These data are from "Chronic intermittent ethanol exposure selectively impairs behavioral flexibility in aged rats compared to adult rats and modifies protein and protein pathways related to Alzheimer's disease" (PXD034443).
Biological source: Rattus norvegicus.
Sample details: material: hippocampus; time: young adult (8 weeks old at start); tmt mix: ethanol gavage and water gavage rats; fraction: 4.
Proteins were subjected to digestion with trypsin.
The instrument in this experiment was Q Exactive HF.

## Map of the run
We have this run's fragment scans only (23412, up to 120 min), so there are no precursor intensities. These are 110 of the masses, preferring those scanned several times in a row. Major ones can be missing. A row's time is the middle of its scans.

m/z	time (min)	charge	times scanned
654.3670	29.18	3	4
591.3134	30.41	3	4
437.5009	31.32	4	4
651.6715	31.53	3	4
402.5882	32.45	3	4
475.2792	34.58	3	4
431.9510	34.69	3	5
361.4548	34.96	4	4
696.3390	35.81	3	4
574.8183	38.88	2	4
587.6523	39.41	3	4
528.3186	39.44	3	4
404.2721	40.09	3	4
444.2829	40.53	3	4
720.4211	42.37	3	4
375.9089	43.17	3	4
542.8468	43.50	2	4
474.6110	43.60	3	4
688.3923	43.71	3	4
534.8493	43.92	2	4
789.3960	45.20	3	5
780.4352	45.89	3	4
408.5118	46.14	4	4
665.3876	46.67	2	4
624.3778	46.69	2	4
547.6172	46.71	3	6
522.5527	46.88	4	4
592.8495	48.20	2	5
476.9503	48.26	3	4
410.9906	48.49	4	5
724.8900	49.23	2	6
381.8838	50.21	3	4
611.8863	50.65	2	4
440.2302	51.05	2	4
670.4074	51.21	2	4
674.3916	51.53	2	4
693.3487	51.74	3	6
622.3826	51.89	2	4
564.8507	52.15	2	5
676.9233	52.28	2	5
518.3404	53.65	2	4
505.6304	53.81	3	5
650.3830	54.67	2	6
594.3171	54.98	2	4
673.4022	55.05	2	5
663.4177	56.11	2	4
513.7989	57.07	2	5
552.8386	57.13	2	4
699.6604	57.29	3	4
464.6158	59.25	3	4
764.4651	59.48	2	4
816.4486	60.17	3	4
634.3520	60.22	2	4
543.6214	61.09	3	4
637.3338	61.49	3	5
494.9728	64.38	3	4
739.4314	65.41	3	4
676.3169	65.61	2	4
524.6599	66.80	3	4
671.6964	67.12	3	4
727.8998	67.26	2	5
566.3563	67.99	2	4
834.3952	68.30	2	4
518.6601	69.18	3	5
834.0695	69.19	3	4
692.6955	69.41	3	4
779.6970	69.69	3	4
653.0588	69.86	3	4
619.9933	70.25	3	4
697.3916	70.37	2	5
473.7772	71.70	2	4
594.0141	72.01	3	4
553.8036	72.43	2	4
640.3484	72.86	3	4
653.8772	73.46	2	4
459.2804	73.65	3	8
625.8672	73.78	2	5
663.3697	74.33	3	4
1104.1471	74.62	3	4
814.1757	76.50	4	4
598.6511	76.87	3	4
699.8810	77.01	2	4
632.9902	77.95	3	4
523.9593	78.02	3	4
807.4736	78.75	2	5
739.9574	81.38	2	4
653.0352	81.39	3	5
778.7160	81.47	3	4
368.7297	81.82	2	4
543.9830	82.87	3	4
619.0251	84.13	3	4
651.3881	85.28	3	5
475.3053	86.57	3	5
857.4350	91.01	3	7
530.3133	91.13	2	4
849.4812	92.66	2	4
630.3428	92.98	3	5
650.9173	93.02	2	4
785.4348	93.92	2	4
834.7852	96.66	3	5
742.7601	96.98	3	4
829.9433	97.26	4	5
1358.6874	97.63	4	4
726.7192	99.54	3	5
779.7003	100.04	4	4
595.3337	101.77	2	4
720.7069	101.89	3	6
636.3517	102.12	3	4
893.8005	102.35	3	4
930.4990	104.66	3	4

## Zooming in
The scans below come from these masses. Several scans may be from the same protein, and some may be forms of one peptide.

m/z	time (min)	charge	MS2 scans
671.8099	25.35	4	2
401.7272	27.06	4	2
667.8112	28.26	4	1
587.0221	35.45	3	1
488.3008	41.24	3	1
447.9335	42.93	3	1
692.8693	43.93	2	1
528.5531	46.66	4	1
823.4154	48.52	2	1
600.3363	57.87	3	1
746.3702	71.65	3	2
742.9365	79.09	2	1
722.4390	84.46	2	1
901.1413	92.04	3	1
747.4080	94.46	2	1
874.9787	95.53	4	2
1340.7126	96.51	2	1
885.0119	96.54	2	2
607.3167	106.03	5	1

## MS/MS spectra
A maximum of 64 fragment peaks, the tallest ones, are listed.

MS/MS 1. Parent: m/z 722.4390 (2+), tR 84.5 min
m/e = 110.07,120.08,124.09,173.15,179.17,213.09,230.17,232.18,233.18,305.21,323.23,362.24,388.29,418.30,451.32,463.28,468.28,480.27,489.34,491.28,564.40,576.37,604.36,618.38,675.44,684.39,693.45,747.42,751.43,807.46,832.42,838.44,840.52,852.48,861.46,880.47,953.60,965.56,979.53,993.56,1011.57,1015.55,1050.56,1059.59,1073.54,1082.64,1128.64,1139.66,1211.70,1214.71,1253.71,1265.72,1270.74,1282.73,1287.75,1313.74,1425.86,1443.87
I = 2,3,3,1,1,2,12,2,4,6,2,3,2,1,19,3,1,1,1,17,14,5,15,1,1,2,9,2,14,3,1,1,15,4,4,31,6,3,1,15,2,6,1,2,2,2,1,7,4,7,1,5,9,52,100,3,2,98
Rank 1: [TMTpro]-GEIFELK[TMTpro]
Reliability: 99%
Could also be: n/a
Protein: AP-2 complex subunit beta (Ap2b1, P62944) (or a close relative)
Peaks accounted for:
120.08  imm. F
305.21  cleaved tag
362.24  b1
451.32  y1
463.28  a2
491.28  b2
564.40  y2
576.37  a3
604.36  b3
675.44  y3-H2O
693.45  y3
751.43  b4
840.52  y4
852.48  a5
880.47  b5
953.60  y5
965.56  a6
993.56  b6
1082.64  y6
1443.87  parent

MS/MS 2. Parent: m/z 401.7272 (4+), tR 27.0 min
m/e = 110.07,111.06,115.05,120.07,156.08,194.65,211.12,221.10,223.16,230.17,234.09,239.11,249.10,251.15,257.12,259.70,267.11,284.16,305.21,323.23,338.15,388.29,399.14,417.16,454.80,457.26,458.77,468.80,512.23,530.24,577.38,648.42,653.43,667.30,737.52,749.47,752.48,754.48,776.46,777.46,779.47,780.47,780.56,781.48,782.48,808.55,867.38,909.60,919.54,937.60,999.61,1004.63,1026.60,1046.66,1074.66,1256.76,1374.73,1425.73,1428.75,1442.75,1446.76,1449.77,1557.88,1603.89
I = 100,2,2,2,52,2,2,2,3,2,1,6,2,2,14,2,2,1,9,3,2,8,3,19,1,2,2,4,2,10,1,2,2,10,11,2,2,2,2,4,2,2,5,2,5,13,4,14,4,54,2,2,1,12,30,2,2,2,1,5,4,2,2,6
Rank 1: [TMTpro]-K[TMTpro]AEHIC[Carbamidomethyl]TH
Reliability: 99%
Could also be: n/a
Protein: Reticulon-3 (Rtn3, Q6RJR6)
Peaks accounted for:
110.07  imm. H
156.08  y1
223.16  int. HI-CO
239.11  y2-H2O
249.10  int. EH-H2O
251.15  int. HI
257.12  y2
267.11  int. EH
305.21  cleaved tag
338.15  int. AEH
399.14  y3-H2O
417.16  y3
512.23  y4-H2O
530.24  y4
667.30  y5
737.52  b1
780.56  a2
808.55  b2
867.38  y7
909.60  a3
937.60  b3
1046.66  a4
1074.66  b4
1603.89  parent

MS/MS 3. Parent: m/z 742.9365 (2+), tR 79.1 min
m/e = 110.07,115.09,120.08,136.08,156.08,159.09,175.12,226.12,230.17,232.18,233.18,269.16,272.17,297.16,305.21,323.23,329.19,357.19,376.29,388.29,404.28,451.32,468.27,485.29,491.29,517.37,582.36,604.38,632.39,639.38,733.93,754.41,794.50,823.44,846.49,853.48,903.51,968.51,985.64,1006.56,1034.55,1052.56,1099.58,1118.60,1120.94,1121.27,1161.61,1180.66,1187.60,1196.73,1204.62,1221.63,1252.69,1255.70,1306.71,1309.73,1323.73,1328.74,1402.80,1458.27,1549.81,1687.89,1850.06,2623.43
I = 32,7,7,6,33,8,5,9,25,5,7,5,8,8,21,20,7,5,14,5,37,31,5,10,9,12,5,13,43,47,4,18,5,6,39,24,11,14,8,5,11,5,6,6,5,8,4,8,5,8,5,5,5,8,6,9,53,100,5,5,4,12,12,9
Rank 1: [TMTpro]-VLDVDGMK[TMTpro]
Reliability: 99%
Could also be: n/a
Protein: Ras-related protein Rab-26 (Rab26, P51156) (or a close relative)
Peaks accounted for:
305.21  cleaved tag
376.29  a1
404.28  b1
451.32  y1
517.37  b2
582.36  y2
632.39  b3
639.38  y3
733.93  parent-H2O++
754.41  y4
846.49  b5
853.48  y5
903.51  b6
968.51  y6
1006.56  a7
1034.55  b7

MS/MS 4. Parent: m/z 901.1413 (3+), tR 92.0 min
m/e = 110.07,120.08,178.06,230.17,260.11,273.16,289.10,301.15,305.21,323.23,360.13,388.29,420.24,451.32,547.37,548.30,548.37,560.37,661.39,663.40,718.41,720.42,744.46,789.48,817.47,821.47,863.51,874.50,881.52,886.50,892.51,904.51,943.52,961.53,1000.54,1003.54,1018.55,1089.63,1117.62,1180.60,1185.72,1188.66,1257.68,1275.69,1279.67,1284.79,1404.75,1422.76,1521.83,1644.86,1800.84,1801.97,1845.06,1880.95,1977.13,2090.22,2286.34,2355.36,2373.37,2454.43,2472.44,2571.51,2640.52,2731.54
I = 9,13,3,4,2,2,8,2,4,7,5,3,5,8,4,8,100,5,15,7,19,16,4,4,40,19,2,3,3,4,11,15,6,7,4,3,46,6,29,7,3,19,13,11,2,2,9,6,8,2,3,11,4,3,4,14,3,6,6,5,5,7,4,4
Rank 1: not identified

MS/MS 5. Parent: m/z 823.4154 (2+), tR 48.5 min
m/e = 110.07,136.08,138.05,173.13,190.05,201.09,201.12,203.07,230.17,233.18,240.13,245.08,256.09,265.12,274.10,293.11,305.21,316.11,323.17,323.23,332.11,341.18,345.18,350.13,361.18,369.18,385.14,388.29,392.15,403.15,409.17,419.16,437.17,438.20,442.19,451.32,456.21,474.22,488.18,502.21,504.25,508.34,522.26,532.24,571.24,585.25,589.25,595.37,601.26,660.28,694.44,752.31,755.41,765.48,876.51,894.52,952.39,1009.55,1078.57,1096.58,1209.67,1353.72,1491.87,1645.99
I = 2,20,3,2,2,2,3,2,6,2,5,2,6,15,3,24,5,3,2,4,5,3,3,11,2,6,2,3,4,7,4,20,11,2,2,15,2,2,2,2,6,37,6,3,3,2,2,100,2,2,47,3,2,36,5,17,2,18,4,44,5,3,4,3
Rank 1: YEGSISDEAVSGK[TMTpro]
Reliability: 99%
Could also be: n/a
Protein: NMDA receptor synaptonuclear signaling and neuronal migration factor (Nsmf, Q9EPI6)
Peaks accounted for:
136.08  imm. Y
173.13  int. SI-CO
201.09  int. EA
201.12  int. SI
203.07  int. SD
245.08  int. DE
256.09  int. EGS-H2O
265.12  a2
274.10  int. EGS
293.11  b2
305.21  cleaved tag
316.11  int. DEA
332.11  int. SDE
345.18  int. GSIS
350.13  b3
403.15  int. SDEA
409.17  a4
419.16  b4-H2O
437.17  b4
451.32  y1
508.34  y2
532.24  b5-H2O
595.37  y3
694.44  y4
752.31  b7
765.48  y5
876.51  y6-H2O
894.52  y6
952.39  b9
1009.55  y7
1078.57  y8-H2O
1096.58  y8
1209.67  y9
1353.72  y11

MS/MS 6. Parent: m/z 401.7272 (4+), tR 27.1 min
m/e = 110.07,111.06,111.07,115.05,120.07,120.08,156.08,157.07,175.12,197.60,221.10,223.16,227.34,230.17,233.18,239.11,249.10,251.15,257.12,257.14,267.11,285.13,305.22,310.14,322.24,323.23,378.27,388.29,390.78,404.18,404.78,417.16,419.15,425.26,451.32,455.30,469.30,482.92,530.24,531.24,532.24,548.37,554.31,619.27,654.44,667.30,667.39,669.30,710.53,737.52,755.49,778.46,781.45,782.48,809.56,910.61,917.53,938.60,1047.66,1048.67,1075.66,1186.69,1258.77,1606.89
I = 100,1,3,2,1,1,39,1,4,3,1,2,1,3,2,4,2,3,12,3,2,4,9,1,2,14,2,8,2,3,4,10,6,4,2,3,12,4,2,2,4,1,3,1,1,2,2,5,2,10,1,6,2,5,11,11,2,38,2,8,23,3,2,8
Same precursor as scan 2 and at about the same time. Shared peaks include that scan's b1, y1, y2, y3, y4 and y5.
Rank 1: [TMTpro]-K[TMTpro]AEHIC[Carbamidomethyl]TH
Reliability: 99%
Could also be: n/a
Protein: Reticulon-3 (Rtn3, Q6RJR6)
Peaks accounted for:
110.07  imm. H
156.08  y1
223.16  int. HI-CO
239.11  y2-H2O
249.10  int. EH-H2O
251.15  int. HI
257.12  y2
267.11  int. EH
305.22  cleaved tag
404.78  b2++
417.16  y3
469.30  b3++
530.24  y4
667.30  y5
737.52  b1

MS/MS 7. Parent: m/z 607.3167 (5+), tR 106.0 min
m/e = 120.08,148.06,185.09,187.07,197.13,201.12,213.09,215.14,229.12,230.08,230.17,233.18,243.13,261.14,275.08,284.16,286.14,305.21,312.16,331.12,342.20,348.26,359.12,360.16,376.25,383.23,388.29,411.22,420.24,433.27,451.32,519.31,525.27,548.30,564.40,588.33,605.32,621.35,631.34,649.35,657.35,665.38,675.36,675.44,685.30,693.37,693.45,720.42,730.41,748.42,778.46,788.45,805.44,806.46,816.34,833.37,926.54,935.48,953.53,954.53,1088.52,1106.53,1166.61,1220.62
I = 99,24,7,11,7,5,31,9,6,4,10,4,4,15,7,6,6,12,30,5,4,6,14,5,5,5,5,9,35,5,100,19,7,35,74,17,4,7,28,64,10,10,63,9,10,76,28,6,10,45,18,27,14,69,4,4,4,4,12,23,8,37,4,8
Rank 1: [TMTpro]-DVSSLFPDVVNC[Carbamidomethyl]MQTDNLELK[TMTpro]
Reliability: 90%
Could also be: n/a
Protein: AP-2 complex subunit beta (Ap2b1, P62944)
Peaks accounted for:
120.08  imm. F
185.09  int. PD-CO
201.12  int. SL
213.09  int. PD
215.14  int. LE-CO
230.08  int. DN
243.13  int. LE
275.08  int. NC[Carbamidomethyl]
305.21  cleaved tag
312.16  int. PDV
331.12  int. TDN
360.16  int. FPD
411.22  int. PDVV
420.24  b1
451.32  y1
519.31  b2
525.27  int. PDVVN
564.40  y2
588.33  b3-H2O
665.38  a4
675.36  b4-H2O
675.44  y3-H2O
685.30  int. PDVVNC[Carbamidomethyl]
693.37  b4
693.45  y3
778.46  a5
788.45  b5-H2O
806.46  b5
953.53  b6

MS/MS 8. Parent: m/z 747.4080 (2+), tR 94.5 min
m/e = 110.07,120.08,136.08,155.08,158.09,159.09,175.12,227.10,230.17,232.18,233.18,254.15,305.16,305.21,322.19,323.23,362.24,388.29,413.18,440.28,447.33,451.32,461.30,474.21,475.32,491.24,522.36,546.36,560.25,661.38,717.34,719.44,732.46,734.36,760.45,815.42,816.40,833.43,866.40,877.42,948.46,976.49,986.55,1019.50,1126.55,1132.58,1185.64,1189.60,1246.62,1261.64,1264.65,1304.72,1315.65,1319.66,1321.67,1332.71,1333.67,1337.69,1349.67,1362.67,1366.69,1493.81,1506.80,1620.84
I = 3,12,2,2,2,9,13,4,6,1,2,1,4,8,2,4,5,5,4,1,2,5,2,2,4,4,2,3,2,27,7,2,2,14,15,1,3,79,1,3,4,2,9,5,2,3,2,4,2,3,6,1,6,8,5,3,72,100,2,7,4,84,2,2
Rank 1: [TMTpro]-GIADVPEWFR
Reliability: 99%
Could also be: n/a
Protein: Acetoacetyl-CoA synthetase (Aacs, Q9JMI1)
Peaks accounted for:
120.08  imm. F
158.09  y1-NH3
159.09  imm. W
175.12  y1
305.16  y2-NH3
305.21  cleaved tag
322.19  y2
362.24  b1
413.18  int. PEW
447.33  a2
475.32  b2
491.24  y3-NH3
546.36  b3
560.25  int. PEWF
661.38  b4
717.34  y5-NH3
732.46  a5
734.36  y5
760.45  b5
815.42  y6-H2O
816.40  y6-NH3
833.43  y6
948.46  y7
986.55  b7
1019.50  y8
1132.58  y9
1493.81  parent

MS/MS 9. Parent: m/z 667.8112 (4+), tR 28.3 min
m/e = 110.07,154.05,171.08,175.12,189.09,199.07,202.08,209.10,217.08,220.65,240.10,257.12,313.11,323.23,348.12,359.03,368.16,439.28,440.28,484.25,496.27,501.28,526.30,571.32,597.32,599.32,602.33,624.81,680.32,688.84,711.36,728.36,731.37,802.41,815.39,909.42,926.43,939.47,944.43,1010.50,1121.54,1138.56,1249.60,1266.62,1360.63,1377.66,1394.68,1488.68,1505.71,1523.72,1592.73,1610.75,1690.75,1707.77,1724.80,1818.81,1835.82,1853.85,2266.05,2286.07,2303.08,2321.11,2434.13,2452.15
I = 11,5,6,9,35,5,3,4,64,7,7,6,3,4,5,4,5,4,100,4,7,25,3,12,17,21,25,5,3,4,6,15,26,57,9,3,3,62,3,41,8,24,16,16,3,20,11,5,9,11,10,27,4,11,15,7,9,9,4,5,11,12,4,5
Rank 1: [TMTpro]-SEMYENSEQQQAHAETPTQR
Reliability: 99%
Could also be: n/a
Protein: Reticulon-3 (Rtn3, Q6RJR6)
Peaks accounted for:
110.07  imm. H
175.12  y1
189.09  int. SE-CO
199.07  int. SE-H2O
202.08  int. NS
209.10  int. AH
217.08  int. SE
257.12  int. QQ
484.25  y4-NH3
501.28  y4
602.33  y5
624.81  y11-H2O++
688.84  y12-H2O++
731.37  y6
802.41  y7
815.39  b4
926.43  b5-H2O
939.47  y8
944.43  b5
1010.50  y9
1121.54  y10-NH3
1138.56  y10
1249.60  y11-NH3
1266.62  y11
1377.66  y12-NH3
1394.68  y12
1505.71  y13-H2O
1523.72  y13
1592.73  y14-H2O
1610.75  y14
1707.77  y15-NH3
1724.80  y15
1835.82  y16-H2O
1853.85  y16

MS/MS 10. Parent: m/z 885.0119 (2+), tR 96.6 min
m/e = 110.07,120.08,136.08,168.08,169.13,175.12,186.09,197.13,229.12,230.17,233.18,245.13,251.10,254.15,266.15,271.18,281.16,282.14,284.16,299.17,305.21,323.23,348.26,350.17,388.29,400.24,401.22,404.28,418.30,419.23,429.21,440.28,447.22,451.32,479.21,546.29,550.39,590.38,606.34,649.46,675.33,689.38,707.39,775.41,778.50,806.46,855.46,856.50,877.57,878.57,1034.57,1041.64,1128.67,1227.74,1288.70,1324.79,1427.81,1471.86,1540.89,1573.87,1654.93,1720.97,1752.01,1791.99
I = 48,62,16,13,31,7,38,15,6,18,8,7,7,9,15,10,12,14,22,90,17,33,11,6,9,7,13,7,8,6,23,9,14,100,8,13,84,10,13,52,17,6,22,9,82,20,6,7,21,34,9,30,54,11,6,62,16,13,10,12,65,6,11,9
Rank 1: QGIFPVSYVEVVK[TMTpro]
Reliability: 99%
Could also be: n/a
Protein: Sorbin and SH3 domain-containing protein 2 (Sorbs2, O35413)
Peaks accounted for:
120.08  imm. F
136.08  imm. Y
168.08  b2-H2O
169.13  int. PV-CO
186.09  b2
197.13  int. PV
229.12  int. VE
245.13  int. FP
251.10  int. SY
266.15  int. PVS-H2O
271.18  a3
281.16  b3-H2O
282.14  b3-NH3
284.16  int. PVS
299.17  b3
305.21  cleaved tag
350.17  int. VSY
429.21  b4-NH3
447.22  int. PVSY
451.32  y1
479.21  int. SYVE
546.29  int. PVSYV
550.39  y2
649.46  y3
675.33  int. PVSYVE
778.50  y4
877.57  y5

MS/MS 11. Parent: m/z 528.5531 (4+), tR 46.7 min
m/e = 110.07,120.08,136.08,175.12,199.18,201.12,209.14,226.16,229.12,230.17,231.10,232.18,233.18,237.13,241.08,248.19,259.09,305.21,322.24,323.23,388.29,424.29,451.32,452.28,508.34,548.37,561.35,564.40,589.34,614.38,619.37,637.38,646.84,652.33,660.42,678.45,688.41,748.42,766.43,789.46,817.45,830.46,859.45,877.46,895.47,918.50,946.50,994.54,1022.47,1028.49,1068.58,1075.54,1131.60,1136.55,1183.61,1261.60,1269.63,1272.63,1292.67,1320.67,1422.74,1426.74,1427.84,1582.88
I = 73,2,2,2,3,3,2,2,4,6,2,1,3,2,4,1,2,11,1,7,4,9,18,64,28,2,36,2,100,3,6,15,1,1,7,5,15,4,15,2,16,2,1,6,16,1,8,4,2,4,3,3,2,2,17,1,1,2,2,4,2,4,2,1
Rank 1: [TMTpro]-LIEEENM[Oxidation]LAPSLK[TMTpro]
Reliability: 90%
Could also be: n/a
Protein: Gamma-tubulin complex component (Tubgcp4, A6HPM6)
Peaks accounted for:
226.16  y1++
305.21  cleaved tag
451.32  y1
564.40  y2
1292.67  b8

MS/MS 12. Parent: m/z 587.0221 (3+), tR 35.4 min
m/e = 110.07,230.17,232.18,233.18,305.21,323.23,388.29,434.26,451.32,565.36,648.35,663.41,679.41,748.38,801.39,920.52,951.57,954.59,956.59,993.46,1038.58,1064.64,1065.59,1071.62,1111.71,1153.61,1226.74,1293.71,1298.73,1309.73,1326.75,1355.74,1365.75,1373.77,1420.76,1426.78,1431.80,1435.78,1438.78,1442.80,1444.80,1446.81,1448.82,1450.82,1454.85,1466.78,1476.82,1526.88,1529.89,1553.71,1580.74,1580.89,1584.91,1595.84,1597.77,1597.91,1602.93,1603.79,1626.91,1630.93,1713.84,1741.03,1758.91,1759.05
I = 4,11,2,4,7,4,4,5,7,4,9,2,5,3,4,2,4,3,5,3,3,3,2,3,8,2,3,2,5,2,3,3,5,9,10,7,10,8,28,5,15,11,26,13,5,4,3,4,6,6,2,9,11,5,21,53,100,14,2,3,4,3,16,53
Rank 1: [TMTpro]-EVDK[TMTpro]NNK[TMTpro]
Reliability: 90%
Could also be: n/a
Protein: 4-galactosyl-N-acetylglucosaminide 3-alpha-L-fucosyltransferase 9 (Fut9, Q99JB3)
Peaks accounted for:
305.21  cleaved tag
434.26  b1
451.32  y1
565.36  y2
648.35  b3
663.41  y6++
679.41  y3
1111.71  y4
1226.74  y5
1759.05  parent

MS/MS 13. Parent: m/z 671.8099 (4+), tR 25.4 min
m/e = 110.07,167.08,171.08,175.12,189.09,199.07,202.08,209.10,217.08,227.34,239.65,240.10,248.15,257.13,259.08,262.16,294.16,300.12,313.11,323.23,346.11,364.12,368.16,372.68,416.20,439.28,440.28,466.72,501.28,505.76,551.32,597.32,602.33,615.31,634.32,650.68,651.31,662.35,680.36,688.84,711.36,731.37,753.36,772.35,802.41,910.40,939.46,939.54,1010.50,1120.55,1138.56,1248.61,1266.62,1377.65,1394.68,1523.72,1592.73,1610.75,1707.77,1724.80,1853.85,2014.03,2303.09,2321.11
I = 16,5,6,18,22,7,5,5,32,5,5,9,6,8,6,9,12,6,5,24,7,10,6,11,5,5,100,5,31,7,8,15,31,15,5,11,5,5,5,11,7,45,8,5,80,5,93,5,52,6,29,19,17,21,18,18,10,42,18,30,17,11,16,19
Compared with scan 9, the neutral mass is about 15.99 Da heavier. Recurring here: scan 9's y9, y10, y11, y12, y13, y14, y15 and y16.
Rank 1: [TMTpro]-SEM[Oxidation]YENSEQQQAHAETPTQR
Reliability: 99%
Could also be: n/a
Protein: Reticulon-3 (Rtn3, Q6RJR6)
Peaks accounted for:
110.07  imm. H
175.12  y1
189.09  int. SE-CO
199.07  int. SE-H2O
202.08  int. NS
209.10  int. AH
217.08  int. SE
257.13  int. QQ
501.28  y4
505.76  y9++
602.33  y5
688.84  y12-H2O++
731.37  y6
753.36  y13-H2O++
802.41  y7
939.46  y8
1010.50  y9
1120.55  y10-H2O
1138.56  y10
1248.61  y11-H2O
1266.62  y11
1377.65  y12-NH3
1394.68  y12
1523.72  y13
1592.73  y14-H2O
1610.75  y14
1707.77  y15-NH3
1724.80  y15
1853.85  y16

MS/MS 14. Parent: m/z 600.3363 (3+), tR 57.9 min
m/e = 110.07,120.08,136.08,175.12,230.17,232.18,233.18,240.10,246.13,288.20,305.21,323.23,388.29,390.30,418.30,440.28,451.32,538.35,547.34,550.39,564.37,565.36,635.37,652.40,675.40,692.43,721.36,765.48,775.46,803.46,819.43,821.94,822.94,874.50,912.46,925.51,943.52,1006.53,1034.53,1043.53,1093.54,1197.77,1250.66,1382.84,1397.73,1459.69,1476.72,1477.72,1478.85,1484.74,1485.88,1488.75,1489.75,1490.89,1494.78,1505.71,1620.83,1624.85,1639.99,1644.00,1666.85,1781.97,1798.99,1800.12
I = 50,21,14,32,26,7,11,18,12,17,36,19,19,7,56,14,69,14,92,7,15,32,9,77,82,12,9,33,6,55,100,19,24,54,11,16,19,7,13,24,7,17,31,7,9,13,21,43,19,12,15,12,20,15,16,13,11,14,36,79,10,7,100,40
Rank 1: [TMTpro]-LEQQAC[Carbamidomethyl]LSNK[TMTpro]
Reliability: 99%
Could also be: n/a
Protein: SPARC/osteonectin, cwcv and kazal like domains proteoglycan 2 (Spock2, A0ABK0M3A9)
Peaks accounted for:
305.21  cleaved tag
390.30  a1
418.30  b1
451.32  y1
547.34  b2
565.36  y2
635.37  y3-NH3
652.40  y3
675.40  b3
765.48  y4
775.46  a4
803.46  b4
874.50  b5
925.51  y5
1006.53  a6
1034.53  b6
1798.99  parent

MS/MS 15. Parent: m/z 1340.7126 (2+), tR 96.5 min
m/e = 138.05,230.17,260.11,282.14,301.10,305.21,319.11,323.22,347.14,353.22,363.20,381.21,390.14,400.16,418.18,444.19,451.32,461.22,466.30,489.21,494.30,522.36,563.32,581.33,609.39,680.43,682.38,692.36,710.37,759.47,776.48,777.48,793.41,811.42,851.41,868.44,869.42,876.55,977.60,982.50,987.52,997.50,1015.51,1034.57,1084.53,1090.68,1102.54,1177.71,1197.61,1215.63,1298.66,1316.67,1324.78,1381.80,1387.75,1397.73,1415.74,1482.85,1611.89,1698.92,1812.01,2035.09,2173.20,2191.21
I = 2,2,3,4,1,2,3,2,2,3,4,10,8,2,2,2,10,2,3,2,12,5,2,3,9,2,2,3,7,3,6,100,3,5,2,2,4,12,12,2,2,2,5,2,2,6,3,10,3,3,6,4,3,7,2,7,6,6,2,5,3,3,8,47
Rank 1: VC[Carbamidomethyl]SAAPPSVLSETGFSLTVPASAK[TMTpro]
Reliability: 99%
Could also be: n/a
Protein: Reticulon-3 (Rtn3, Q6RJR6)
Peaks accounted for:
260.11  b2
282.14  int. PPS
301.10  int. C[Carbamidomethyl]SA-H2O
305.21  cleaved tag
319.11  int. C[Carbamidomethyl]SA
347.14  b3
381.21  int. PPSV
390.14  int. C[Carbamidomethyl]SAA
400.16  b4-H2O
418.18  b4
451.32  y1
461.22  a5
489.21  b5
494.30  int. PPSVL
522.36  y2
581.33  int. PPSVLS
609.39  y3
680.43  y4
759.47  y5-H2O
777.48  y5
851.41  b9-H2O
869.42  b9
876.55  y6
977.60  y7
982.50  b10
1090.68  y8
1177.71  y9
1324.78  y10
1381.80  y11
1482.85  y12
1611.89  y13
1698.92  y14
1812.01  y15

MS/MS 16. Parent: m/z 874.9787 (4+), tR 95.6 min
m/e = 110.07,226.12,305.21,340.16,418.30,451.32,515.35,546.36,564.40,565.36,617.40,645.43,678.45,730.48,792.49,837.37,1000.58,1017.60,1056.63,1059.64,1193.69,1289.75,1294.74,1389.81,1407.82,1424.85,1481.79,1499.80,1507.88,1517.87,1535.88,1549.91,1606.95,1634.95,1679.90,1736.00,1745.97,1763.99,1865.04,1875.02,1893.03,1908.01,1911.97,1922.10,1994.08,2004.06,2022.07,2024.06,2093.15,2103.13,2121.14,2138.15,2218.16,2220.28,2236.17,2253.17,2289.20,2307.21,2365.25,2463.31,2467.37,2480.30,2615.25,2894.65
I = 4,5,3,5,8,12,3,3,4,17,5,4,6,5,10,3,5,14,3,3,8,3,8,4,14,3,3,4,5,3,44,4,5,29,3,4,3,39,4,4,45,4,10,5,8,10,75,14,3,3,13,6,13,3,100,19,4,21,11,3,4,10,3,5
Rank 1: [TMTpro]-AVAALSEISESHPNSNLLDLNPQNINK[TMTpro]
Reliability: 99%
Could also be: n/a
Protein: AP-2 complex subunit beta (Ap2b1, P62944)
Peaks accounted for:
110.07  imm. H
305.21  cleaved tag
340.16  int. NPQ
451.32  y1
546.36  b3
565.36  y2
617.40  b4
678.45  y3
730.48  b5
792.49  y4
1000.58  y6-NH3
1017.60  y6
1059.64  b8
1481.79  b12-H2O
1499.80  b12
1911.97  b16
2138.15  b18
2253.17  b19
2480.30  b21

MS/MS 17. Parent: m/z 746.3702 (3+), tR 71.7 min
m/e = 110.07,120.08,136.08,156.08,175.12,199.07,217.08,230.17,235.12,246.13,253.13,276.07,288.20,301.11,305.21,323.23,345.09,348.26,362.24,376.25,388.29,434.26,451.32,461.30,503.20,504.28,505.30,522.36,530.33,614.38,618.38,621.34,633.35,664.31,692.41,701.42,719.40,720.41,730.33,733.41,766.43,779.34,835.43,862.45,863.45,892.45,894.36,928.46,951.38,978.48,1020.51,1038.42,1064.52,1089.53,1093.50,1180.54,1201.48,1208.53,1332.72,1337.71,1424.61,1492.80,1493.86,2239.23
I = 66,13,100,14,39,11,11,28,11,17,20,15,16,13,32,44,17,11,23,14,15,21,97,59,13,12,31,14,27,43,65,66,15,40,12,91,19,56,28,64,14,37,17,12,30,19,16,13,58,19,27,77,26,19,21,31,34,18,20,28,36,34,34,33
Rank 1: [TMTpro]-EALDEDDDTDISYK[TMTpro]
Reliability: 99%
Could also be: n/a
Protein: Sodium/bile acid cotransporter 4 (Slc10a4, Q5PT56)
Peaks accounted for:
136.08  imm. Y
305.21  cleaved tag
434.26  b1
451.32  y1
505.30  b2
614.38  y2
618.38  b3
701.42  y3
733.41  b4
862.45  b5
Likely interfering peptide: [TMTpro]-GVC[Carbamidomethyl]VDGQC[Carbamidomethyl]IC[Carbamidomethyl]DSEYSGDDC[Carbamidomethyl]SELR (4+, m/z 747.06): y1 175.12, y2 288.20, b2 461.30, y4 504.28, b3 621.34, y5 664.31, b4 720.41, y6 779.34, b5 835.43, b6 892.45, y7 894.36, y8 951.38, b7 1020.51, y9 1038.42, b8 1180.54, y10 1201.48

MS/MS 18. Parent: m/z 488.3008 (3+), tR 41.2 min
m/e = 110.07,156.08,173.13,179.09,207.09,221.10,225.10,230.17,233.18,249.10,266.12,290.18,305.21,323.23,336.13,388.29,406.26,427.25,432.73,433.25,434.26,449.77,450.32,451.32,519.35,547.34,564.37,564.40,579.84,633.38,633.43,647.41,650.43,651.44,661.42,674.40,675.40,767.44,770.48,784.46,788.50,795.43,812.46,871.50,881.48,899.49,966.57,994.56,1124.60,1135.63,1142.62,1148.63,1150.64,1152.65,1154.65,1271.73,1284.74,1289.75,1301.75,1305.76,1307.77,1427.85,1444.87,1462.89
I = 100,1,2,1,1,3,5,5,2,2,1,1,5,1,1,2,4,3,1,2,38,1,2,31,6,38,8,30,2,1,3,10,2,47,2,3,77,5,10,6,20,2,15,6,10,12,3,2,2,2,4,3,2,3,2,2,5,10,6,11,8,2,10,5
Rank 1: [TMTpro]-EIQHSLK[TMTpro]
Reliability: 99%
Could also be: n/a
Protein: Transmembrane and coiled-coil domain family 3 (Tmcc3, A0ABK0LNJ4)
Peaks accounted for:
110.07  imm. H
207.09  int. HS-H2O
225.10  int. HS
266.12  int. QH
305.21  cleaved tag
406.26  a1
434.26  b1
449.77  y5-H2O++
451.32  y1
519.35  a2
547.34  b2
564.40  y2
633.43  y3-H2O
647.41  a3
651.44  y3
675.40  b3
770.48  y4-H2O
784.46  a4
788.50  y4
795.43  b4-NH3
812.46  b4
871.50  a5
881.48  b5-H2O
899.49  b5
994.56  b6-H2O
1462.89  parent

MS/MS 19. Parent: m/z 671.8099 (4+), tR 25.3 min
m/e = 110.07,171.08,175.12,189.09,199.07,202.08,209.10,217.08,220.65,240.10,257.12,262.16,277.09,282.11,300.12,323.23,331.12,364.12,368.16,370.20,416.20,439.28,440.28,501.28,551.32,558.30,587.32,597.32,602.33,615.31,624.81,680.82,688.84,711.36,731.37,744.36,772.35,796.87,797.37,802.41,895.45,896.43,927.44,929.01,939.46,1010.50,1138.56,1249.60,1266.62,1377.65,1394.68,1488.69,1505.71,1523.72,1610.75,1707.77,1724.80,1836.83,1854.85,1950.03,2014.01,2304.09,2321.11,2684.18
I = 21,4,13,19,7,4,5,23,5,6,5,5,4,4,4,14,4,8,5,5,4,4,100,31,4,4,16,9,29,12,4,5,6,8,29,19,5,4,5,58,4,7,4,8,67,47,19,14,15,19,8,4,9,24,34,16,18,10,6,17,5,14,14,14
Same precursor as scan 13 and at about the same time. Recurring here: that scan's y8, y9, y10, y11, y12, y13, y14 and y15.
Rank 1: [TMTpro]-SEM[Oxidation]YENSEQQQAHAETPTQR
Reliability: 99%
Could also be: n/a
Protein: Reticulon-3 (Rtn3, Q6RJR6)
Peaks accounted for:
110.07  imm. H
175.12  y1
189.09  int. SE-CO
199.07  int. SE-H2O
202.08  int. NS
209.10  int. AH
217.08  int. SE
257.12  int. QQ
277.09  int. EM[Oxidation]
331.12  int. ENS
501.28  y4
602.33  y5
624.81  y11-H2O++
688.84  y12-H2O++
731.37  y6
796.87  y14-H2O++
797.37  y14-NH3++
802.41  y7
896.43  b5-CH4SO
939.46  y8
1010.50  y9
1138.56  y10
1249.60  y11-NH3
1266.62  y11
1377.65  y12-NH3
1394.68  y12
1505.71  y13-H2O
1523.72  y13
1610.75  y14
1707.77  y15-NH3
1724.80  y15
1836.83  y16-NH3

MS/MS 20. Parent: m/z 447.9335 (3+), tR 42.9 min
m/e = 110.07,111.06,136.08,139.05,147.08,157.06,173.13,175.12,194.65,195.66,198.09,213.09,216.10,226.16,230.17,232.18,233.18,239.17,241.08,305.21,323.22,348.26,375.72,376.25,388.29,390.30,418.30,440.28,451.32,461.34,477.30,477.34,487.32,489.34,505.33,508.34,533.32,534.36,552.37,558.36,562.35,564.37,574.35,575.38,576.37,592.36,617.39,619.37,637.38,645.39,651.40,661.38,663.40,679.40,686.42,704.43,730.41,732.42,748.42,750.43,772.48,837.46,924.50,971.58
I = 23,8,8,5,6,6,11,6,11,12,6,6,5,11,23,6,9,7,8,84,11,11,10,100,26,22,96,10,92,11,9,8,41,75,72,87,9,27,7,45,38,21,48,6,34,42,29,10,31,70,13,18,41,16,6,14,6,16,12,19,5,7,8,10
Rank 1: [TMTpro]-LSSSET[Dehydrated]K[TMTpro]
Reliability: 50%
Could also be: [TMTpro]-LSSSE[Dehydrated]TK[TMTpro] 40%
Protein: Reticulon-3 (Rtn3, Q6RJR6) (or a close relative)
Peaks accounted for (best match):
213.09  int. ET[Dehydrated]
226.16  y1++
305.21  cleaved tag
375.72  y4++
390.30  a1
418.30  b1
451.32  y1
477.34  a2
487.32  b2-H2O
505.33  b2
534.36  y2
564.37  a3
574.35  b3-H2O
592.36  b3
645.39  y3-H2O
651.40  a4
661.38  b4-H2O
663.40  y3
679.40  b4
732.42  y4-H2O
750.43  y4
837.46  y5
924.50  y6

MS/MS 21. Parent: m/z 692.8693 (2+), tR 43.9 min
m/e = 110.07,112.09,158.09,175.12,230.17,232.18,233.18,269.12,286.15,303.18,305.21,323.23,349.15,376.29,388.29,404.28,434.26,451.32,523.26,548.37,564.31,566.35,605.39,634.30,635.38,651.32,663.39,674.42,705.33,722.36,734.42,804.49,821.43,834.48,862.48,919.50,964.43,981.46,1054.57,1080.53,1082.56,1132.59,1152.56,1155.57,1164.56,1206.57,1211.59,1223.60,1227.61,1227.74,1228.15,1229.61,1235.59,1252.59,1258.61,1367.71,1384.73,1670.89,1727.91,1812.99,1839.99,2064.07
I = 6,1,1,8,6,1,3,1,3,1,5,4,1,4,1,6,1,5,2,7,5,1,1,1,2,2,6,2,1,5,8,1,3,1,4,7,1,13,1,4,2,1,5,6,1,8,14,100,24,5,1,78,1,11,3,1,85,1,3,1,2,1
Rank 1: [TMTpro]-VC[Carbamidomethyl]VAQGYQR
Reliability: 99%
Could also be: n/a
Protein: SPARC/osteonectin, cwcv and kazal like domains proteoglycan 2 (Spock2, A0ABK0M3A9)
Peaks accounted for:
112.09  imm. R-NH3
158.09  y1-NH3
175.12  y1
286.15  y2-NH3
303.18  y2
305.21  cleaved tag
376.29  a1
404.28  b1
523.26  y4
564.31  b2
634.30  y5-NH3
651.32  y5
663.39  b3
705.33  y6-NH3
722.36  y6
734.42  b4
821.43  y7
834.48  a5
862.48  b5
919.50  b6
964.43  y8-NH3
981.46  y8
1054.57  a7
1082.56  b7
1384.73  parent

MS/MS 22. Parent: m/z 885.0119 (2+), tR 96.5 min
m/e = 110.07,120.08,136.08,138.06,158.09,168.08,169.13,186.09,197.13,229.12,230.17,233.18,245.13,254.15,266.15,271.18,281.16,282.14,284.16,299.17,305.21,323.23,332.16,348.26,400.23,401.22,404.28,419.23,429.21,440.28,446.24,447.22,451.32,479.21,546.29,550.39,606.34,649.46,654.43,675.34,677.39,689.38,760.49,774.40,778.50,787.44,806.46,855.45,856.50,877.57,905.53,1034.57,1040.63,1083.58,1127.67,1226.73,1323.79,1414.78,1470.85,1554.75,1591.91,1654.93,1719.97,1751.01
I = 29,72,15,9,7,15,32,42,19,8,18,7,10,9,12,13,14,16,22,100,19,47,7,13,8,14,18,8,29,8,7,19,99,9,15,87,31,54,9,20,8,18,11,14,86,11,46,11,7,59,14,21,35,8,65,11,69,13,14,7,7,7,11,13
Same precursor as scan 10 and at about the same time. The peaks in common include scan 10's b2, b3, y1, y2, y3, y4 and y5.
Rank 1: QGIFPVSYVEVVK[TMTpro]
Reliability: 99%
Could also be: n/a
Protein: Sorbin and SH3 domain-containing protein 2 (Sorbs2, O35413)
Peaks accounted for:
120.08  imm. F
136.08  imm. Y
158.09  a2
168.08  b2-H2O
169.13  int. PV-CO
186.09  b2
197.13  int. PV
229.12  int. VE
245.13  int. FP
266.15  int. PVS-H2O
271.18  a3
281.16  b3-H2O
282.14  b3-NH3
284.16  int. PVS
299.17  b3
305.21  cleaved tag
429.21  b4-NH3
446.24  b4
447.22  int. PVSY
451.32  y1
479.21  int. SYVE
546.29  int. PVSYV
550.39  y2
649.46  y3
675.34  int. PVSYVE
760.49  y4-H2O
778.50  y4
877.57  y5
1040.63  y6
1127.67  y7
1226.73  y8
1323.79  y9
1470.85  y10

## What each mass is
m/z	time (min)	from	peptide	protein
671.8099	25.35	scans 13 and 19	[TMTpro]-SEM[Oxidation]YENSEQQQAHAETPTQR	Rtn3
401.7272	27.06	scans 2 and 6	[TMTpro]-K[TMTpro]AEHIC[Carbamidomethyl]TH	Rtn3
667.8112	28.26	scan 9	[TMTpro]-SEMYENSEQQQAHAETPTQR	Rtn3
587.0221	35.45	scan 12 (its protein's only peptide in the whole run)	[TMTpro]-EVDK[TMTpro]NNK[TMTpro]	Fut9 (rests on one peptide)
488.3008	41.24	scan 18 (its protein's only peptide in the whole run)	[TMTpro]-EIQHSLK[TMTpro]	Tmcc3 (rests on one peptide)
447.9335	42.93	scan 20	[TMTpro]-LSSSET[Dehydrated]K[TMTpro] (site uncertain)	Rtn3 (or a close relative)
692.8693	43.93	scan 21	[TMTpro]-VC[Carbamidomethyl]VAQGYQR	Spock2
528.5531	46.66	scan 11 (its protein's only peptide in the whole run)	[TMTpro]-LIEEENM[Oxidation]LAPSLK[TMTpro]	Tubgcp4 (rests on one peptide)
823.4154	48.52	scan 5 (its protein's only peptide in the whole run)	YEGSISDEAVSGK[TMTpro]	Nsmf (rests on one peptide)
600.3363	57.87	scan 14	[TMTpro]-LEQQAC[Carbamidomethyl]LSNK[TMTpro]	Spock2
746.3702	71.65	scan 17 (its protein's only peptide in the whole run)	[TMTpro]-EALDEDDDTDISYK[TMTpro]	Slc10a4 (rests on one peptide)
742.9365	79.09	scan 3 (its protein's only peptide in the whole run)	[TMTpro]-VLDVDGMK[TMTpro]	Rab26 (or a close relative) (rests on one peptide)
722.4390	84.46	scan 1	[TMTpro]-GEIFELK[TMTpro]	Ap2b1 (or a close relative)
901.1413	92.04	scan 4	unknown	-
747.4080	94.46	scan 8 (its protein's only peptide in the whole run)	[TMTpro]-GIADVPEWFR	Aacs (rests on one peptide)
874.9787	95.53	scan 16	[TMTpro]-AVAALSEISESHPNSNLLDLNPQNINK[TMTpro]	Ap2b1
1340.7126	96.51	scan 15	VC[Carbamidomethyl]SAAPPSVLSETGFSLTVPASAK[TMTpro]	Rtn3
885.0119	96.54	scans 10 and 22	QGIFPVSYVEVVK[TMTpro]	Sorbs2
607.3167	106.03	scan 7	[TMTpro]-DVSSLFPDVVNC[Carbamidomethyl]MQTDNLELK[TMTpro]	Ap2b1

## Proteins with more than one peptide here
- Scans 1, 7 and 16: 3 peptides of AP-2 complex subunit beta (Ap2b1, P62944). These scans cover residues 13-19, 46-66 and 180-206 of its 937 residues. 1 of the peptides could also come from a close relative.
- Scans 2, 6, 9, 13, 15, 19 and 20: 4 peptides of Reticulon-3 (Rtn3, Q6RJR6). These scans cover residues 186-193, 488-507, 537-560 and 625-631 of its 940 residues. 1 of the peptides could also come from a close relative.
- Scans 14 and 21: 2 peptides of SPARC/osteonectin, cwcv and kazal like domains proteoglycan 2 (Spock2, A0ABK0M3A9). These scans cover residues 100-108 and 161-170 of its 464 residues.